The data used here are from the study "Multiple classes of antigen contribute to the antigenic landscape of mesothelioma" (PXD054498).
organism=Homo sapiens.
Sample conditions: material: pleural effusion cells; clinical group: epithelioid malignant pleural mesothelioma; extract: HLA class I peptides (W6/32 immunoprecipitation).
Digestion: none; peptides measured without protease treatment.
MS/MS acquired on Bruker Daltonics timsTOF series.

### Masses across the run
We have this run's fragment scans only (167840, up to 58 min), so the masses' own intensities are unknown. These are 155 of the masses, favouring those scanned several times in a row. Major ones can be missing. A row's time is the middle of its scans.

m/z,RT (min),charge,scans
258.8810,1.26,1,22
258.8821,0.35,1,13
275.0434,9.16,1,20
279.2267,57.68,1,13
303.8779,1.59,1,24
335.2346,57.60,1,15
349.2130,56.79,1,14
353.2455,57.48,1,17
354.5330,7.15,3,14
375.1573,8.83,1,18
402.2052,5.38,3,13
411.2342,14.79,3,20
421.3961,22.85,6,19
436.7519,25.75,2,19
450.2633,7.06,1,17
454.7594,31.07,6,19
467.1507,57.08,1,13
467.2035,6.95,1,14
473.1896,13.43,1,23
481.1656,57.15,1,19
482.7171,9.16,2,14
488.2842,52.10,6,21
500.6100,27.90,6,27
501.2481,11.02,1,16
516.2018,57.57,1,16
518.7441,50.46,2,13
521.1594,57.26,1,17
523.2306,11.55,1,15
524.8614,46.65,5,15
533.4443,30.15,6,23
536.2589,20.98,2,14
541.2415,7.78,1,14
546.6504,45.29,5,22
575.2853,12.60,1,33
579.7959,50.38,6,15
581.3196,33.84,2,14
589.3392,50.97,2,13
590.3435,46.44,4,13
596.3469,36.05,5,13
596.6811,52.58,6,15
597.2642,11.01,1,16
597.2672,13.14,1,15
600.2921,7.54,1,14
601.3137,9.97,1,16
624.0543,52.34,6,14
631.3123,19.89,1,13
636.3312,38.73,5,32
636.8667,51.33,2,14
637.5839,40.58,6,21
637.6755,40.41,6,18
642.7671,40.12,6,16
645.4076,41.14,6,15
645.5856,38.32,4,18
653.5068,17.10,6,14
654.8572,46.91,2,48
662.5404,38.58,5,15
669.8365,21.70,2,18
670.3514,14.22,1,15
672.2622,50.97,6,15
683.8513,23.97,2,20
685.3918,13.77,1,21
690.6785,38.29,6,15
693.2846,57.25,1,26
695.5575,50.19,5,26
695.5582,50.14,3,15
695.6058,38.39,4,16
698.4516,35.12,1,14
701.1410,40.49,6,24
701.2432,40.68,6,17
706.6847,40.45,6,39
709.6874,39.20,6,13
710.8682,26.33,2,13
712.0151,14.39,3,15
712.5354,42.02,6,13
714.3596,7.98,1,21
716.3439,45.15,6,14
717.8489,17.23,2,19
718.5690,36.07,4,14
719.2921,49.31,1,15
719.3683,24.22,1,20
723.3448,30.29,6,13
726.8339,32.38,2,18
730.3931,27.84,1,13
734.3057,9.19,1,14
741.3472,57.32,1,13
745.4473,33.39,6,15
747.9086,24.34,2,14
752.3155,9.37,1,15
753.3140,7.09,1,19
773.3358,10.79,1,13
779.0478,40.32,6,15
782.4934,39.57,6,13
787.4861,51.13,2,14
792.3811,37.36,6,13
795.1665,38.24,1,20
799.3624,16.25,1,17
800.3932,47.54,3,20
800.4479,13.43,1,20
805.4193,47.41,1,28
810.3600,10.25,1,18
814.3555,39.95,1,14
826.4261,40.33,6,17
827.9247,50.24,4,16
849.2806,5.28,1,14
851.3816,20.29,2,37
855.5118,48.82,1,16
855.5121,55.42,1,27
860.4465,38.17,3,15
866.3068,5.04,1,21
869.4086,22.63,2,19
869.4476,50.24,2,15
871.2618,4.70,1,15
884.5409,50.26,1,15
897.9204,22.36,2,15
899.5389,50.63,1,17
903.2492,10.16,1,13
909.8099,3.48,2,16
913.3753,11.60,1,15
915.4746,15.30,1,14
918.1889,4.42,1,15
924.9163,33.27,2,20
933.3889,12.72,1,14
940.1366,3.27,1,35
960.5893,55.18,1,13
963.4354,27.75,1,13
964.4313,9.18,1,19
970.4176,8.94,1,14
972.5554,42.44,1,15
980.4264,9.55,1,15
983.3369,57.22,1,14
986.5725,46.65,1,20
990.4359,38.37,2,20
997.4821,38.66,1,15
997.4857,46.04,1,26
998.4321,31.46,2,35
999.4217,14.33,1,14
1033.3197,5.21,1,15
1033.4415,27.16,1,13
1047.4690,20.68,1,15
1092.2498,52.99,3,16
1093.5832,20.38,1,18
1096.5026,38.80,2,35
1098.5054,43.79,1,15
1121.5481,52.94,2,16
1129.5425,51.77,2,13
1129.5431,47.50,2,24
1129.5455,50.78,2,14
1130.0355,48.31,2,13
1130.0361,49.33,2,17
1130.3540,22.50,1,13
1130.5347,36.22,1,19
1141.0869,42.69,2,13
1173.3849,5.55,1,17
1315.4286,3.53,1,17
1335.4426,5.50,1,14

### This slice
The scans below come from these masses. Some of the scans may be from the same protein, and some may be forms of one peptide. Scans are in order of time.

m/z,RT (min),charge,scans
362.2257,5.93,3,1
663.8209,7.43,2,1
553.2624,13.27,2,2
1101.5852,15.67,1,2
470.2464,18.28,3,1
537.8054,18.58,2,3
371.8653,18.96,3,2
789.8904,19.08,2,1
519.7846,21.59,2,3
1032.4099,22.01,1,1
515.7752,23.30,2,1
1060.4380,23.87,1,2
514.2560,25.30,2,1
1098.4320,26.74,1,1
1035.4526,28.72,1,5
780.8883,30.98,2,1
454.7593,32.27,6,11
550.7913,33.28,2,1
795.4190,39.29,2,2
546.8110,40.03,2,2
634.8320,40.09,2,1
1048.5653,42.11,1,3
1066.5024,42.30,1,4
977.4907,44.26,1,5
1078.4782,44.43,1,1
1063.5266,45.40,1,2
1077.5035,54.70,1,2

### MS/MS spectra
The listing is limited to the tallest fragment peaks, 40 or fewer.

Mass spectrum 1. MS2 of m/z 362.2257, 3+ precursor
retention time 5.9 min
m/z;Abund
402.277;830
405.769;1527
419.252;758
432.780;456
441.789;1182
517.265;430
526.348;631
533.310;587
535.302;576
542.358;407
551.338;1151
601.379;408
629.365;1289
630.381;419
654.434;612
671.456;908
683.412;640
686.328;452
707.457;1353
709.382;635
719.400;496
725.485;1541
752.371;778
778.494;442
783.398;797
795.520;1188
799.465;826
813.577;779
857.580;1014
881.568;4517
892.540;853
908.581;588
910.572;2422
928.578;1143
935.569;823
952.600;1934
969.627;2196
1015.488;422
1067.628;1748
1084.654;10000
Annotation: y3 +VKR (402.277) | y5 +IR (671.456) | y8 +AAR (969.627) | y5-NH3 (654.434) | y6-NH3++ (405.769) | y7-NH3 (881.568) | y8-NH3 (952.600) | b8-H2O (892.540) | prec (1084.654)
Proposed sequence: DAARIRVKR (probable)
From: Pro-adrenomedullin (ADM, P35318)

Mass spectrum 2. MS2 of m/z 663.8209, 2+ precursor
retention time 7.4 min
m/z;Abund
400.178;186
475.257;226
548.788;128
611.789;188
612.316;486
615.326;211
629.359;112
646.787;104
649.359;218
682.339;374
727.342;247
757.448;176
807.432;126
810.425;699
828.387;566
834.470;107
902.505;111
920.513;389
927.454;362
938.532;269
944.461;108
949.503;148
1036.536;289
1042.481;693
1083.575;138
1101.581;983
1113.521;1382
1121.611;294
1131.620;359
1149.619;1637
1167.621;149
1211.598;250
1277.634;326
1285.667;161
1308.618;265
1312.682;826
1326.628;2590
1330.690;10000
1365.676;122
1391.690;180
Annotation: y5 (475.257) | y6 +H (612.316) | y7 +D (727.342) | y8 +T (828.387) | y9 +V (927.454) | y10 +D (1042.481) | y11 +A (1113.521) | b4 (400.178) | prec (1326.628)
Proposed sequence: NVADVTDHGTAAR (secure)
From: Centrosomal protein of 68 kDa (CEP68, Q76N32)

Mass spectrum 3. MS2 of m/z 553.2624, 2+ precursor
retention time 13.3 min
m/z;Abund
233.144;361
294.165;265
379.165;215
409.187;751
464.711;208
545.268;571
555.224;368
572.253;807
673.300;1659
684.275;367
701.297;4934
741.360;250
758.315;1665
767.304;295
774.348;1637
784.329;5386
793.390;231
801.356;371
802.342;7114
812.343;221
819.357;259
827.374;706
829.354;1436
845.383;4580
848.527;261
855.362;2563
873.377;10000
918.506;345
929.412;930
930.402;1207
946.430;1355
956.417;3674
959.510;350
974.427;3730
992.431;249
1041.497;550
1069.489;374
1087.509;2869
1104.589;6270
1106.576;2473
Annotation: y2 +TL (233.144) | b2 +HR (294.165) | b3 +D (409.187) | b4 +Y (572.253) | b5 +E (701.297) | b6 +T (802.342) | b7 +A (873.377) | b8 +T (974.427) | b4-NH3 (555.224) | b5-NH3 (684.275) | b6-H2O (784.329) | b7-H2O (855.362) | b8-H2O (956.417) | a5 (673.300) | a6 (774.348) | a7 (845.383) | a8 (946.430)
Proposed sequence: HRDYETATL (secure)
From: Alpha-actinin-4 (ACTN4, O43707)

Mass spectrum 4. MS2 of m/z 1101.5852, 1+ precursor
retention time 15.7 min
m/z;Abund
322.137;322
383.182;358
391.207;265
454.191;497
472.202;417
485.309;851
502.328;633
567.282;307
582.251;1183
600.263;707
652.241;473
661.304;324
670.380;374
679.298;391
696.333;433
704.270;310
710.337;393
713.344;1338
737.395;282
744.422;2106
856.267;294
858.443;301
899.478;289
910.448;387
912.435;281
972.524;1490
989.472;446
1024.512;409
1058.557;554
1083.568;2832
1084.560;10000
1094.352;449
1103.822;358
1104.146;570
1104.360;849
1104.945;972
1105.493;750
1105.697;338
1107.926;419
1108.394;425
Annotation: y4 (502.328) | y6 +NQ (744.422) | y8 +VE (972.524) | b4 (472.202) | b5 +Q (600.263) | b6 +I (713.344) | y4-NH3 (485.309) | b4-H2O (454.191) | b5-H2O (582.251) | b6-NH3 (696.333) | b8-NH3 (910.448) | prec-H2O (1083.568) | prec-NH3 (1084.560)
Proposed sequence: EVENQILTR (secure)
From: Alpha-actinin-4 (ACTN4, O43707) (or a close relative)

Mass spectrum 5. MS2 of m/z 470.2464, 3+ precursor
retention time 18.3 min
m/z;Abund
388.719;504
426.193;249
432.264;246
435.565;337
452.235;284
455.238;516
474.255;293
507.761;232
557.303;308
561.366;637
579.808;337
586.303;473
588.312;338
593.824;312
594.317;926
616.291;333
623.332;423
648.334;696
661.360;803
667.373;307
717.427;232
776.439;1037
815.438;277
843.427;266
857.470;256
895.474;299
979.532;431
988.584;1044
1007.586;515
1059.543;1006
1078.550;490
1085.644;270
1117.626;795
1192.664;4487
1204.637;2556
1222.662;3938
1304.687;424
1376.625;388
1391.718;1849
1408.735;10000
Annotation: y8 (1192.664) | y9++ +E (661.360) | b5 (648.334) | b6 +K (776.439) | b6++ (388.719) | b9 +WNK (1204.637) | y4-NH3 (616.291) | y8-NH3++ (588.312) | y9-NH3 (1304.687) | b8-NH3 (1059.543) | b9-H2O++ (593.824) | b9-NH3++ (594.317) | prec (1408.735) | int FRK (432.264)
Proposed sequence: SEFRKKWNKW (probable)
From: Pro-adrenomedullin (ADM, P35318)

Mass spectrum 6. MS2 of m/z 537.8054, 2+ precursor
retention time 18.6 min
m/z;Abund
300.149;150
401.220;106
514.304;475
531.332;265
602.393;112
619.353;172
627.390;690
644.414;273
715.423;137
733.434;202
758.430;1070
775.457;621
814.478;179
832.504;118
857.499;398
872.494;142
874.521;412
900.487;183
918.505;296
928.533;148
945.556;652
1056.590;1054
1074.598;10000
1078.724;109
Annotation: y4 (531.332) | y5 +I (644.414) | y6 +M (775.457) | y7 +V (874.521) | y8 +A (945.556) | b3 +EAV (300.149) | b8 (900.487) | y3-NH3 (401.220) | y4-NH3 (514.304) | y5-NH3 (627.390) | y6-NH3 (758.430) | y7-NH3 (857.499) | y8-NH3 (928.533) | a8 (872.494) | prec (1074.598)
Proposed sequence: EAVMILRSR (secure)
From: Pre-B-cell leukemia transcription factor 1 (PBX1, P40424) (or a close relative)

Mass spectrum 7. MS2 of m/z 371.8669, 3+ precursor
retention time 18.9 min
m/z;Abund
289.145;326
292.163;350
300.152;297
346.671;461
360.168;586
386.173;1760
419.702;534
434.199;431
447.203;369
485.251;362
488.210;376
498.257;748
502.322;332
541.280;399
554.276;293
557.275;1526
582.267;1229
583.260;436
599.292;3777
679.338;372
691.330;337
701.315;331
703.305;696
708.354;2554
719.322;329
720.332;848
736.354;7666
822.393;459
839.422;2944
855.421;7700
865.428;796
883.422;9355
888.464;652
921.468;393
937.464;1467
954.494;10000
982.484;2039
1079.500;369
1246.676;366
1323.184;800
Annotation: b3 +NRD (386.173) | b5 +GR (599.292) | b5++ (300.152) | b6 +H (736.354) | b7 +F (883.422) | b8 +V (982.484) | b5-NH3 (582.267) | b6-NH3 (719.322) | b6-NH3++ (360.168) | a6 (708.354) | a7 (855.421) | a8 (954.494) | int RDGR (485.251) | int GRHF (498.257)
Proposed sequence: NRDGRHFVL (probable)
From: 1-phosphatidylinositol 4,5-bisphosphate phosphodiesterase gamma-2 (PLCG2, P16885)

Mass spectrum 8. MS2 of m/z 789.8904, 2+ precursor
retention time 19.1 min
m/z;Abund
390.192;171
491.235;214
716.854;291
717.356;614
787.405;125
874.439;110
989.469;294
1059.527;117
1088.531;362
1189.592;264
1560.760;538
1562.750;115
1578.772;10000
Annotation: y3 +KDQ (390.192) | y4 +T (491.235) | b7 (787.405) | b8 +S (874.439) | b9 +D (989.469) | b10 +V (1088.531) | b11 +T (1189.592) | b13++ +KD (716.854) | prec (1578.772)
Proposed sequence: LRMESGLSDVTKDQ (probable)
From: Protein THEM6 (THEM6, Q8WUY1)

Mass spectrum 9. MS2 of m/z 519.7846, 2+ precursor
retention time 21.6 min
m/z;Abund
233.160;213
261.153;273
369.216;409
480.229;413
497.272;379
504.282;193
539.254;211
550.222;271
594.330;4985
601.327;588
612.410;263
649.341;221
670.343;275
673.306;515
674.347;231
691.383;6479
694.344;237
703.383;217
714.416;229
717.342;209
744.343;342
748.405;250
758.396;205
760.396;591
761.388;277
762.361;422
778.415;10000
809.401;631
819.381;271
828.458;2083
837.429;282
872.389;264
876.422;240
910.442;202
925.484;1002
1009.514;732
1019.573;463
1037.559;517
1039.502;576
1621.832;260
Annotation: y3 +PPR (369.216) | y4 +Q (497.272) | y5 +P (594.330) | y6 +P (691.383) | y7 +S (778.415) | b2 +FI (261.153) | b6 (670.343) | y4-NH3 (480.229) | y6-NH3 (674.347) | y7-H2O (760.396) | y7-NH3 (761.388) | a2 (233.160)
Proposed sequence: FISPPQPPR (secure)
From: Putative protein KRIP1 (KLKP1, Q107X0)

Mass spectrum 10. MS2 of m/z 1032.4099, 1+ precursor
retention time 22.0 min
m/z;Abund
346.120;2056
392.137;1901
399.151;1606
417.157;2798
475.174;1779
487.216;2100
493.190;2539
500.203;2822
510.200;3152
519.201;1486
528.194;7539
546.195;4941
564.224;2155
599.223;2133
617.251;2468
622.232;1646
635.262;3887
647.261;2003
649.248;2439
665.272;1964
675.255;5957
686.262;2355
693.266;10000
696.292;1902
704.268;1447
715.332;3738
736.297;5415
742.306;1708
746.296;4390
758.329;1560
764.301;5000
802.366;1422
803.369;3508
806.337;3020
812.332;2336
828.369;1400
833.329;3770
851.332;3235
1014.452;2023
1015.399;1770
Annotation: b4 (493.190) | b5 +A (564.224) | b6 +E (693.266) | b7 +A (764.301) | b8 +S (851.332) | b4-H2O (475.174) | b6-H2O (675.255) | b7-H2O (746.296) | b8-H2O (833.329) | a6 (665.272) | a7 (736.297)
Proposed sequence: SFEEAEASY (secure)
From: Supervillin (SVIL, O95425)

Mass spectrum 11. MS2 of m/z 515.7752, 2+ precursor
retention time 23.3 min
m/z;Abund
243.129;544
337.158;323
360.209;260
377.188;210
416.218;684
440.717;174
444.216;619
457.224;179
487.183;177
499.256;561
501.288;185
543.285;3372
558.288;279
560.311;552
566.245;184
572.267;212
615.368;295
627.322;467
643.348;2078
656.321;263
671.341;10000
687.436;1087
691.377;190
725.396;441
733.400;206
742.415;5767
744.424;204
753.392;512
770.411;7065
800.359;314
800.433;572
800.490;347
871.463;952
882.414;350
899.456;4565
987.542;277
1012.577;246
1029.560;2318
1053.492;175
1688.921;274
Annotation: y3 +VEL (360.209) | b4 (444.216) | b5 +V (543.285) | b6 +Q (671.341) | b7 +V (770.411) | b8 +E (899.456) | y2-H2O (243.129) | b7-NH3 (753.392) | a4 (416.218) | a6 (643.348) | a7 (742.415) | a8 (871.463)
Proposed sequence: ARDTVQVEL (secure)
From: Sorting nexin-8 (SNX8, Q9Y5X2)

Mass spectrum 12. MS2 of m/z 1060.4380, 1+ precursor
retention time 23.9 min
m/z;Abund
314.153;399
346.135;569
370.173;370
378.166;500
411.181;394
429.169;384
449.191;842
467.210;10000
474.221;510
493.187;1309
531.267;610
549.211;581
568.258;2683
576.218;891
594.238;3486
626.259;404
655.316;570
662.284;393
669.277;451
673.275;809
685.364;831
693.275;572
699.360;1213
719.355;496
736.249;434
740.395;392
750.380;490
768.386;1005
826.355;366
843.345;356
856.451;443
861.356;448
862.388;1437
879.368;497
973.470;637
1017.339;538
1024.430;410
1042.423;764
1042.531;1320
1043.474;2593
Annotation: y4 (467.210) | y5 +T (568.258) | b4 (493.187) | b5 +T (594.238) | b8 +PTS (879.368) | y7-H2O (826.355) | b6-H2O (673.275) | b8-H2O (861.356) | prec-H2O (1042.423) | int TFE (378.166)
Proposed sequence: DTFETPTSY (secure)
From: Triple functional domain protein (TRIO, O75962)

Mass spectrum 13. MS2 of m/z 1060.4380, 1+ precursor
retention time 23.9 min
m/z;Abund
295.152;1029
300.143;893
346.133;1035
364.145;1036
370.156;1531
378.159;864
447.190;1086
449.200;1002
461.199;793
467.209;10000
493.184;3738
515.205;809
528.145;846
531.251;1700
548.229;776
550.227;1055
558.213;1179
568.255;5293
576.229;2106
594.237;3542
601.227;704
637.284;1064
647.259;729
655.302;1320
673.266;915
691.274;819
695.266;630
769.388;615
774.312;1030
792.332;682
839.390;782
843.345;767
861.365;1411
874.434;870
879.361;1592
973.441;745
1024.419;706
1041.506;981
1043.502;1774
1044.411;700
The same precursor as scan 12 and at about the same time. The peaks in common include scan 12's b4, b5, b8, y4 and y5.
Annotation: y3 +TSY (370.156) | y4 +P (467.209) | y5 +T (568.255) | b3 +DTF (364.145) | b4 +E (493.184) | b5 +T (594.237) | b7 +PT (792.332) | b8 +S (879.361) | y4-H2O (449.200) | b5-H2O (576.229) | b6-H2O (673.266) | b7-H2O (774.312) | int TFE (378.159)
Proposed sequence: DTFETPTSY (secure)
From: Triple functional domain protein (TRIO, O75962)

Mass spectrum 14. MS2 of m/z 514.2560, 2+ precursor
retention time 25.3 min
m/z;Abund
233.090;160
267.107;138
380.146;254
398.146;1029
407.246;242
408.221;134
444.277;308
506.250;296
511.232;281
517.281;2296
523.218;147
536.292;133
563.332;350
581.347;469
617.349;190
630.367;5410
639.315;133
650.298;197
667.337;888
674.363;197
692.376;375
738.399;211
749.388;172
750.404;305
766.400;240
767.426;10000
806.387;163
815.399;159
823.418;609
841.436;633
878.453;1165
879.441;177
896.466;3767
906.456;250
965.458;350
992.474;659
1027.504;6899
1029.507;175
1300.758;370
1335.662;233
Annotation: y4 (517.281) | y5 +I (630.367) | y6 +H (767.426) | y7 +E (896.466) | b3 +MEH (398.146) | b4 +I (511.232) | b6 +RV (766.400) | b7 +G (823.418) | y6-NH3 (750.404) | y7-H2O (878.453) | y7-NH3 (879.441) | b5-NH3 (650.298) | b7-NH3 (806.387) | a6 (738.399) | prec (1027.504) | int EH (267.107) | int HIR (407.246) | int EHIR (536.292)
Proposed sequence: MEHIRVGW (secure)
From: Alpha-actinin-4 (ACTN4, O43707) (or a close relative)

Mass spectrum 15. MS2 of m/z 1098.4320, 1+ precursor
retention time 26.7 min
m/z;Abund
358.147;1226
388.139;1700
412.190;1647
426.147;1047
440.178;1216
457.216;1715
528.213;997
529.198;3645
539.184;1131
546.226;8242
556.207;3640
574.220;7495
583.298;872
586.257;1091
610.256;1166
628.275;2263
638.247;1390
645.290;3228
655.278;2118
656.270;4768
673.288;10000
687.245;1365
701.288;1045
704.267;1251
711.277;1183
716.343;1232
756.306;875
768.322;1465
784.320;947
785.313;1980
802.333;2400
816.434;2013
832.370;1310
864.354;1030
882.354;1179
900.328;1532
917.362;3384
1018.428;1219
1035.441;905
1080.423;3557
Annotation: y3 +EDY (426.147) | y5 +WV (711.277) | y6 +G (768.322) | y7 +N (882.354) | b4 (388.139) | b5 +W (574.220) | b6 +V (673.288) | b7 +E (802.333) | b8 +D (917.362) | y7-H2O (864.354) | b5-H2O (556.207) | b6-H2O (655.278) | b6-NH3 (656.270) | b7-H2O (784.320) | b7-NH3 (785.313) | b8-NH3 (900.328) | a5 (546.226) | a6 (645.290) | prec-H2O (1080.423) | int NGW (358.147) | int NGWV (457.216)
Proposed sequence: SENGWVEDY (secure)
From: E3 ubiquitin-protein ligase CHIP (STUB1, Q9UNE7)

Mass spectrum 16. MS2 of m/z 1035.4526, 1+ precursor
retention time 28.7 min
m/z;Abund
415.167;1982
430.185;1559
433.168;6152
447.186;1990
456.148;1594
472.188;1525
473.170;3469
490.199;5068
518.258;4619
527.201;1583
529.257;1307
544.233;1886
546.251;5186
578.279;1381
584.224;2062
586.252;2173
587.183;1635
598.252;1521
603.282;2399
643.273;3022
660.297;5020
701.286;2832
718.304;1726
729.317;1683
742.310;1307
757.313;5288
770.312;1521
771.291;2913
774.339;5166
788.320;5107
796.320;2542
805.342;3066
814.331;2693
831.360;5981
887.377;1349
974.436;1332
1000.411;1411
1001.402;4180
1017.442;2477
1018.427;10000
Annotation: y4 (490.199) | y5 +I (603.282) | y6 +D (718.304) | y7 +S (805.342) | b4 (433.168) | b5 +I (546.251) | b6 +N (660.297) | b7 +N (774.339) | b8 +G (831.360) | y4-H2O (472.188) | y4-NH3 (473.170) | y5-NH3 (586.252) | y6-NH3 (701.286) | y7-NH3 (788.320) | y8-NH3 (887.377) | b4-H2O (415.167) | b6-NH3 (643.273) | b7-NH3 (757.313) | b8-NH3 (814.331) | a5 (518.258) | prec-H2O (1017.442) | prec-NH3 (1018.427) | int SDIN (430.185)
Proposed sequence: MVSDINNGW (secure)
From: Alpha-actinin-4 (ACTN4, O43707)

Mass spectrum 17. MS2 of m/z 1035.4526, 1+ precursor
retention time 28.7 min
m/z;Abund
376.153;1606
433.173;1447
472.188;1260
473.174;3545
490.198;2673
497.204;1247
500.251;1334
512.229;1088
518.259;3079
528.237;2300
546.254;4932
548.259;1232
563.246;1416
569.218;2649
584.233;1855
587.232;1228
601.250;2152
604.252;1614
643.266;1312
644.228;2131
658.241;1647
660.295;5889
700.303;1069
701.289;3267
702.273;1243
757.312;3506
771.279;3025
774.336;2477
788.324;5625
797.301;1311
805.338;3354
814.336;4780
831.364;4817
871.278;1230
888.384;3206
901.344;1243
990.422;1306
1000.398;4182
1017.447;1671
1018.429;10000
The same precursor as scan 16 and at about the same time. Shared peaks include scan 16's b4, b5, b6, b7, b8, y4 and y7.
Annotation: y3 +NGW (376.153) | y4 +N (490.198) | y7 +SDI (805.338) | b4 (433.173) | b5 +I (546.254) | b6 +N (660.295) | b7 +N (774.336) | b8 +G (831.364) | y4-H2O (472.188) | y4-NH3 (473.174) | y6-H2O (700.303) | y6-NH3 (701.289) | b5-H2O (528.237) | b6-NH3 (643.266) | b7-NH3 (757.312) | b8-NH3 (814.336) | a5 (518.259) | prec-H2O (1017.447) | prec-NH3 (1018.429)
Proposed sequence: MVSDINNGW (secure)
From: Alpha-actinin-4 (ACTN4, O43707)

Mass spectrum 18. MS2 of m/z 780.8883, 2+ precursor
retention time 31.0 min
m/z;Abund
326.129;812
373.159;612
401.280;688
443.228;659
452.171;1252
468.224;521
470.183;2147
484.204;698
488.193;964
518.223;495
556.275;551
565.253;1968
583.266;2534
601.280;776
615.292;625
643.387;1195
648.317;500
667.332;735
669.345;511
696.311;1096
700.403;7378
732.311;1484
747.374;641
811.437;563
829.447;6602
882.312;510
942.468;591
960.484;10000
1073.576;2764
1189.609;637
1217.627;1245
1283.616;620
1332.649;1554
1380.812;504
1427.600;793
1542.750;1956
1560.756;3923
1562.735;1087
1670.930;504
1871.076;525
Annotation: y3 +ILR (401.280) | y6 +GGQ (643.387) | y7 +G (700.403) | y8 +E (829.447) | y9 +M (960.484) | y10 +I (1073.576) | y12 +GS (1217.627) | y13 +D (1332.649) | b5 (488.193) | b6 +I (601.280) | b7 +M (732.311) | y8-H2O (811.437) | y9-H2O (942.468) | b3-H2O (326.129) | b5-H2O (470.183) | b6-H2O (583.266) | prec (1560.756)
Proposed sequence: EVDGSIMEGGGQILR (secure)
From: RNA 3'-terminal phosphate cyclase (RTCA, O00442)

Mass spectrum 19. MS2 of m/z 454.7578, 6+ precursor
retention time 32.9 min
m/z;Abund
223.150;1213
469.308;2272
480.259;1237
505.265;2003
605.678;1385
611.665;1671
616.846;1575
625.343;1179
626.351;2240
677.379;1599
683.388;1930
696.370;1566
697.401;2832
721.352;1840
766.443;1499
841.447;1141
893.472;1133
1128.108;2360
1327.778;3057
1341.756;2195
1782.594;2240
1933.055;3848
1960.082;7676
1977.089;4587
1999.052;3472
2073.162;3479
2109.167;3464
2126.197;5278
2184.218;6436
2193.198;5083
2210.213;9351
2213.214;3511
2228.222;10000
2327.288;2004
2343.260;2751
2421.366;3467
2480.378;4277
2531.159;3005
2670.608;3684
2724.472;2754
Annotation: no ion series assigned
Proposed sequence: unknown

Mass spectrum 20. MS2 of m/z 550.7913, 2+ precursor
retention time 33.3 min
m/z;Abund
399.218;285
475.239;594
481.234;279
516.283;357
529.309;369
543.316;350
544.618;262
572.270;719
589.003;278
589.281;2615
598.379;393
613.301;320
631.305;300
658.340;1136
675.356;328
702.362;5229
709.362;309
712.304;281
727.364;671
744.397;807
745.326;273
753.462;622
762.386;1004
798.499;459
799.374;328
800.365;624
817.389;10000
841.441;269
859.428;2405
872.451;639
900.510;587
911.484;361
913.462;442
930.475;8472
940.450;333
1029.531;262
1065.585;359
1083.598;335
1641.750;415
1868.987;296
Annotation: y3 +NRW (475.239) | y4 +N (589.281) | y5 +L (702.362) | y6 +D (817.389) | y7 +I (930.475) | y8 +V (1029.531) | b4 (399.218) | y6-H2O (799.374) | y6-NH3 (800.365) | y7-NH3 (913.462)
Proposed sequence: AVIDLNNRW (secure)
From: Splicing factor U2AF 35 kDa subunit (U2AF1, Q01081)

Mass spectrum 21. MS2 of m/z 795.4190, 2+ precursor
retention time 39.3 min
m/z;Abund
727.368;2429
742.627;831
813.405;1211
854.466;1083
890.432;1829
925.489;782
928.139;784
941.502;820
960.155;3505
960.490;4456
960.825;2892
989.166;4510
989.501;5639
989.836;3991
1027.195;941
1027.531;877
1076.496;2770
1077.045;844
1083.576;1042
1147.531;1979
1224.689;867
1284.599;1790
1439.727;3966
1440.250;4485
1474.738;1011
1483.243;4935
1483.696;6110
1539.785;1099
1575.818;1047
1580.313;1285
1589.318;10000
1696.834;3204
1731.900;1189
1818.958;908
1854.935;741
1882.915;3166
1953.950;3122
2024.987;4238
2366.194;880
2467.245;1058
Annotation: no ion series assigned
Proposed sequence: no peptide assigned

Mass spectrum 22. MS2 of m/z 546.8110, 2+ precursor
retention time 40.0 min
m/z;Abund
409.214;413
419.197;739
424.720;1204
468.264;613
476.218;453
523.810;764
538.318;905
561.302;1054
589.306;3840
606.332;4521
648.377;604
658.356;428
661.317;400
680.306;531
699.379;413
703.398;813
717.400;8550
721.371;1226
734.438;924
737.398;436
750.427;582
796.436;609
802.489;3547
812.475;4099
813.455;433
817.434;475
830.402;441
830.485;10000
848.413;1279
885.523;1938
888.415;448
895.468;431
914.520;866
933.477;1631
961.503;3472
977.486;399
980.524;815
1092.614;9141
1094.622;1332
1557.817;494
Annotation: b3 +FRD (419.197) | b4 +G (476.218) | b5 +L (589.306) | b6 +K (717.400) | b7 +L (830.485) | b8 +M (961.503) | b6-H2O (699.379) | b7-H2O (812.475) | b7-NH3 (813.455) | a5 (561.302) | a7 (802.489) | prec (1092.614)
Proposed sequence: FRDGLKLML (secure)
From: Alpha-actinin-4 (ACTN4, O43707) (or a close relative)

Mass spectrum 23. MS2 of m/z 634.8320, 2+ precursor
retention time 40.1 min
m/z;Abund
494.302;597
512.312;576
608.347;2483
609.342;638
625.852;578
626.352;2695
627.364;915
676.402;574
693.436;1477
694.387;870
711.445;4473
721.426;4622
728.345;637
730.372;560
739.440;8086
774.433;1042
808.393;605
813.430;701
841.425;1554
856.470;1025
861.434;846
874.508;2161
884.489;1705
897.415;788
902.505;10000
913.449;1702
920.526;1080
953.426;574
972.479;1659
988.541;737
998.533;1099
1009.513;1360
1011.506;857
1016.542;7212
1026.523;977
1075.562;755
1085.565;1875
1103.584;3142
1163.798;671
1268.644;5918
Annotation: y7 (913.449) | y8 +I (1026.523) | b4 (512.312) | b5 +N (626.352) | b6 +I (739.440) | b7 +Y (902.505) | b8 +N (1016.542) | b9 +S (1103.584) | y8-NH3 (1009.513) | b4-H2O (494.302) | b5-H2O (608.347) | b5-NH3 (609.342) | b6-H2O (721.426) | b7-H2O (884.489) | b8-H2O (998.533) | b9-H2O (1085.565) | a6 (711.445) | a7 (874.508) | a8 (988.541) | prec (1268.644) | b5 isotope (627.364)
Proposed sequence: ELIRNIYNSF (secure)
From: Sorting nexin-8 (SNX8, Q9Y5X2)

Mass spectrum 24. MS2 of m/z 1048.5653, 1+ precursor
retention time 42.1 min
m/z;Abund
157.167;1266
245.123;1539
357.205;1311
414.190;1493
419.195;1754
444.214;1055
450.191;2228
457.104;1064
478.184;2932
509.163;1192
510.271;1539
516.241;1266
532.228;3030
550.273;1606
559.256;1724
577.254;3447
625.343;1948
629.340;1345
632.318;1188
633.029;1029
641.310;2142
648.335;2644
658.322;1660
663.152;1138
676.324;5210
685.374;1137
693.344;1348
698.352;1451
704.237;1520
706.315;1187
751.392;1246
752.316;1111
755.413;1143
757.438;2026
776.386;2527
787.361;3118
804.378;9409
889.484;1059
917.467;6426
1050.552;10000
Annotation: y7 (757.438) | b4 (478.184) | b5 +V (577.254) | b6 +V (676.324) | b7 +Q (804.378) | b8 +I (917.467) | b7-NH3 (787.361) | a4 (450.191) | a6 (648.335) | a7 (776.386) | int QGEV (414.190)
Proposed sequence: YQGEVVQIL (secure)
From: Triple functional domain protein (TRIO, O75962)

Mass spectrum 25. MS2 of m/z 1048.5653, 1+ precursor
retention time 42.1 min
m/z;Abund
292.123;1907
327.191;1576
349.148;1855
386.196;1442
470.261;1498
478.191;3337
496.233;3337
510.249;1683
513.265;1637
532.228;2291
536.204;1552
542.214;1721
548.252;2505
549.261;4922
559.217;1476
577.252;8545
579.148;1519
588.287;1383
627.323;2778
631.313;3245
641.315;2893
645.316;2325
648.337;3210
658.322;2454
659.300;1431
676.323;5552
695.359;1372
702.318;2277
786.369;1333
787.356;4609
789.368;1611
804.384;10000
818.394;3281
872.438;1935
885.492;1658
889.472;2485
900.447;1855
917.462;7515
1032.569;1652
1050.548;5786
The same precursor as scan 24 and at about the same time. Shared peaks include that scan's b4, b5, b6, b7 and b8.
Annotation: y8 (885.492) | b2 +YQ (292.123) | b3 +G (349.148) | b4 +E (478.191) | b5 +V (577.252) | b6 +V (676.323) | b7 +Q (804.384) | b8 +I (917.462) | b6-H2O (658.322) | b6-NH3 (659.300) | b7-H2O (786.369) | b7-NH3 (787.356) | b8-NH3 (900.447) | a5 (549.261) | a6 (648.337) | a8 (889.472)
Proposed sequence: YQGEVVQIL (secure)
From: Triple functional domain protein (TRIO, O75962)

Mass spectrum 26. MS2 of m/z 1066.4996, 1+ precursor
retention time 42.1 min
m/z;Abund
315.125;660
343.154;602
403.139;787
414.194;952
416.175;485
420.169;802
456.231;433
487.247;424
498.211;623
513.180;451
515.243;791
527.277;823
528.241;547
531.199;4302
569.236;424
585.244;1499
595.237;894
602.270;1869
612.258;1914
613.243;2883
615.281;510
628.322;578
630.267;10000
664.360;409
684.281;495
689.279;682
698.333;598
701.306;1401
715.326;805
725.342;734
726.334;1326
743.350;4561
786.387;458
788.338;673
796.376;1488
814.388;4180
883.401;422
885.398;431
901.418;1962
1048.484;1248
Annotation: y6 (664.360) | b4 (403.139) | b5 +Q (531.199) | b6 +V (630.267) | b7 +I (743.350) | b8 +A (814.388) | b9 +S (901.418) | b6-H2O (612.258) | b6-NH3 (613.243) | b7-H2O (725.342) | b8-H2O (796.376) | b9-H2O (883.401) | a6 (602.270) | a8 (786.387) | prec-H2O (1048.484) | int ADQ (315.125) | int DQV (343.154) | int ADQV (414.194) | int TADQ (416.175)
Proposed sequence: DTADQVIASF (secure)
From: Alpha-actinin-4 (ACTN4, O43707)

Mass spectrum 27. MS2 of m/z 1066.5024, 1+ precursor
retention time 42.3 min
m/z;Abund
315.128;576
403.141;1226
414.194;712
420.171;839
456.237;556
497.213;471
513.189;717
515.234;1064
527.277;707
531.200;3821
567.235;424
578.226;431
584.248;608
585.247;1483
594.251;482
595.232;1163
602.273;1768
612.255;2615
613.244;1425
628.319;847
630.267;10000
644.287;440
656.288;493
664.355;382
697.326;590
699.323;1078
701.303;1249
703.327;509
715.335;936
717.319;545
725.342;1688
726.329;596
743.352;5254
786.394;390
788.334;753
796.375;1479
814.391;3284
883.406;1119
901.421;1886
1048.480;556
The same precursor as scan 26 and at about the same time. The peaks in common include that scan's b4, b5, b6, b7, b8, b9 and y6.
Annotation: y6 (664.355) | b4 (403.141) | b5 +Q (531.200) | b6 +V (630.267) | b7 +I (743.352) | b8 +A (814.391) | b9 +S (901.421) | b5-H2O (513.189) | b6-H2O (612.255) | b6-NH3 (613.244) | b7-H2O (725.342) | b7-NH3 (726.329) | b8-H2O (796.375) | b9-H2O (883.406) | a6 (602.273) | a8 (786.394) | prec-H2O (1048.480) | int ADQ (315.128) | int ADQV (414.194) | int DQVI (456.237)
Proposed sequence: DTADQVIASF (secure)
From: Alpha-actinin-4 (ACTN4, O43707)

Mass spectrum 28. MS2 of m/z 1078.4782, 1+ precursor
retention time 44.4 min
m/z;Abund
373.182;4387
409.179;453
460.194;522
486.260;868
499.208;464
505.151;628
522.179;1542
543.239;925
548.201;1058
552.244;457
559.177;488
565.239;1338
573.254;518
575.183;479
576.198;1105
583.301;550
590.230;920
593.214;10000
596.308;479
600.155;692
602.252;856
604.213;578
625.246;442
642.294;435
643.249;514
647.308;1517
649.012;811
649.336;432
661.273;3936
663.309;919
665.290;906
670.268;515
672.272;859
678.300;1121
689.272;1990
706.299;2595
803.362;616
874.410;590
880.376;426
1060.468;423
Annotation: y3 +PAW (373.182) | y4 +L (486.260) | b4 (522.179) | b5 +A (593.214) | b6 +L (706.299) | b7 +P (803.362) | b8 +A (874.410) | b4-NH3 (505.151) | b5-NH3 (576.198) | b6-NH3 (689.272) | a6 (678.300) | prec-H2O (1060.468)
Proposed sequence: DEYNALPAW (secure)
From: Supervillin (SVIL, O95425)

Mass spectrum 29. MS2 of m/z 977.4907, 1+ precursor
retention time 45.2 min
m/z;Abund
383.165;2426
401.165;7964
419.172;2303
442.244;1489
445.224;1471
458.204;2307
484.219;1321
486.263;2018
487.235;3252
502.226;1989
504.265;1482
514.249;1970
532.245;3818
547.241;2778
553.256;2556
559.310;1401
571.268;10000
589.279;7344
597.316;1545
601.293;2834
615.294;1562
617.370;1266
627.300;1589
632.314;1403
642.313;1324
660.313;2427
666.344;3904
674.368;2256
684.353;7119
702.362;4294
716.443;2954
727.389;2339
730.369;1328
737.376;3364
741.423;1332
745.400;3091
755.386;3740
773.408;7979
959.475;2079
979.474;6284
Annotation: y5 (559.310) | b4 (419.172) | b5 +I (532.245) | b6 +G (589.279) | b7 +L (702.362) | b8 +A (773.408) | b4-H2O (401.165) | b5-H2O (514.249) | b6-H2O (571.268) | b7-H2O (684.353) | b8-H2O (755.386) | a5 (504.265) | a7 (674.368) | a8 (745.400) | prec-H2O (959.475) | int TTEI (445.224)
Proposed sequence: STTEIGLAW (probable)
From: Receptor-type tyrosine-protein phosphatase eta (PTPRJ, Q12913)

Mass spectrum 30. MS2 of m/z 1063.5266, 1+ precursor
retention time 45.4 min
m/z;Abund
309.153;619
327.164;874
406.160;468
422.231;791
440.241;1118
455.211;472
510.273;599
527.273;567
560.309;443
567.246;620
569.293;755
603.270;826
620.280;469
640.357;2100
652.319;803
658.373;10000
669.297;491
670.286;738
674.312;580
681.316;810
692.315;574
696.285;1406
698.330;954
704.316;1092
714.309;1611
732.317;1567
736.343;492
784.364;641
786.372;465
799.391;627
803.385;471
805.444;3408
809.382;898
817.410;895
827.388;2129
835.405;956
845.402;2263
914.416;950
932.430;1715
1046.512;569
Annotation: y6 (658.373) | y7 +F (805.444) | b3 +EEF (406.160) | b6 +PQT (732.317) | b7 +L (845.402) | b8 +S (932.430) | b6-H2O (714.309) | b7-H2O (827.388) | b8-H2O (914.416) | a6 (704.316) | a7 (817.410) | int PQT-H2O (309.153) | int PQT (327.164) | int PQTLS (527.273)
Proposed sequence: EEFPQTLSL (secure)
From: Centrosomal protein of 68 kDa (CEP68, Q76N32)

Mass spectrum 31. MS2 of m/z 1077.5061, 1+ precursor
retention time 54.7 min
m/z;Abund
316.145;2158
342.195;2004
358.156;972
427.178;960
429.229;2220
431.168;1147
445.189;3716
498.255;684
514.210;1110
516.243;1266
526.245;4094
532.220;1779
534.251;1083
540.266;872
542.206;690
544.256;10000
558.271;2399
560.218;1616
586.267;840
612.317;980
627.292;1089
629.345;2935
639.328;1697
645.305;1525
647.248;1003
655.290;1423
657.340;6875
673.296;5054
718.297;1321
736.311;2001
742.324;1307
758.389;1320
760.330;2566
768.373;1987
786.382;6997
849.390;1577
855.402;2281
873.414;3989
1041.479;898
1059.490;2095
Annotation: y4 (534.251) | y6 +SD (736.311) | y7 +I (849.390) | b3 +DII (342.195) | b4 +S (429.229) | b5 +D (544.256) | b6 +L (657.340) | b7 +E (786.382) | b8 +S (873.414) | y4-H2O (516.243) | y6-H2O (718.297) | b5-H2O (526.245) | b6-H2O (639.328) | b7-H2O (768.373) | b8-H2O (855.402) | a6 (629.345) | a7 (758.389) | prec-H2O (1059.490) | int ISD (316.145) | int DLE (358.156) | int SDLE (445.189)
Proposed sequence: DIISDLESW (secure)
From: Triple functional domain protein (TRIO, O75962)

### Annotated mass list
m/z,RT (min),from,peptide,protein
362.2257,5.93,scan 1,DAARIRVKR,ADM
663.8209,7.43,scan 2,NVADVTDHGTAAR,CEP68
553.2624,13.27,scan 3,HRDYETATL,ACTN4
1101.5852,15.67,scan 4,EVENQILTR,ACTN4 (or a close relative)
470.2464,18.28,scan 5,SEFRKKWNKW,ADM
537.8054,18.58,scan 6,EAVMILRSR,PBX1 (or a close relative)
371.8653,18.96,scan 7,NRDGRHFVL,PLCG2
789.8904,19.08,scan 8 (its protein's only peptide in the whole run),LRMESGLSDVTKDQ,THEM6 (rests on one peptide)
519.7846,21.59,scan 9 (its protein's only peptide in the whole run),FISPPQPPR,KLKP1 (rests on one peptide)
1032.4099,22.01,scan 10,SFEEAEASY,SVIL
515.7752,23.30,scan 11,ARDTVQVEL,SNX8
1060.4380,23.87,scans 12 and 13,DTFETPTSY,TRIO
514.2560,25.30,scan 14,MEHIRVGW,ACTN4 (or a close relative)
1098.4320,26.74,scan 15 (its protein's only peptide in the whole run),SENGWVEDY,STUB1 (rests on one peptide)
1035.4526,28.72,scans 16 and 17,MVSDINNGW,ACTN4
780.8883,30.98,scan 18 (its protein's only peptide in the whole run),EVDGSIMEGGGQILR,RTCA (rests on one peptide)
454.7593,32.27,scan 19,unlabelled,-
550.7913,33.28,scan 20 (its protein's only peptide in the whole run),AVIDLNNRW,U2AF1 (rests on one peptide)
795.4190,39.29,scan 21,unlabelled,-
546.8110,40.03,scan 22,FRDGLKLML,ACTN4 (or a close relative)
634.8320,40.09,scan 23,ELIRNIYNSF,SNX8
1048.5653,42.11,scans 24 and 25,YQGEVVQIL,TRIO
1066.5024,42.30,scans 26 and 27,DTADQVIASF,ACTN4
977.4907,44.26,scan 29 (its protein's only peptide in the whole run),STTEIGLAW,PTPRJ (rests on one peptide)
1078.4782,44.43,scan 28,DEYNALPAW,SVIL
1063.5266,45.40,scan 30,EEFPQTLSL,CEP68
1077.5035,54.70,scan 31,DIISDLESW,TRIO

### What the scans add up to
- Scans 1 and 5: 2 peptides of Pro-adrenomedullin (ADM, P35318). These scans cover residues 28-37 and 86-94 of its 185 residues.
- Scans 2 and 30: 2 peptides of Centrosomal protein of 68 kDa (CEP68, Q76N32). These scans cover residues 129-137 and 643-655 of its 757 residues.
- Scans 3, 4, 14, 16, 17, 22, 26 and 27: 6 peptides of Alpha-actinin-4 (ACTN4, O43707). These scans cover residues 78-86, 379-387, 438-446, 729-736, 749-757 and 843-852 of its 911 residues. 3 of the peptides could also come from a close relative.
- Scans 10 and 28: 2 peptides of Supervillin (SVIL, O95425). These scans cover residues 968-976 and 2194-2202 of its 2214 residues.
- Scans 11 and 23: 2 peptides of Sorting nexin-8 (SNX8, Q9Y5X2). These scans cover residues 73-81 and 223-232 of its 465 residues.
- Scans 12, 13, 24, 25 and 31: 3 peptides of Triple functional domain protein (TRIO, O75962). These scans cover residues 797-805, 2573-2581 and 2857-2865 of its 3097 residues.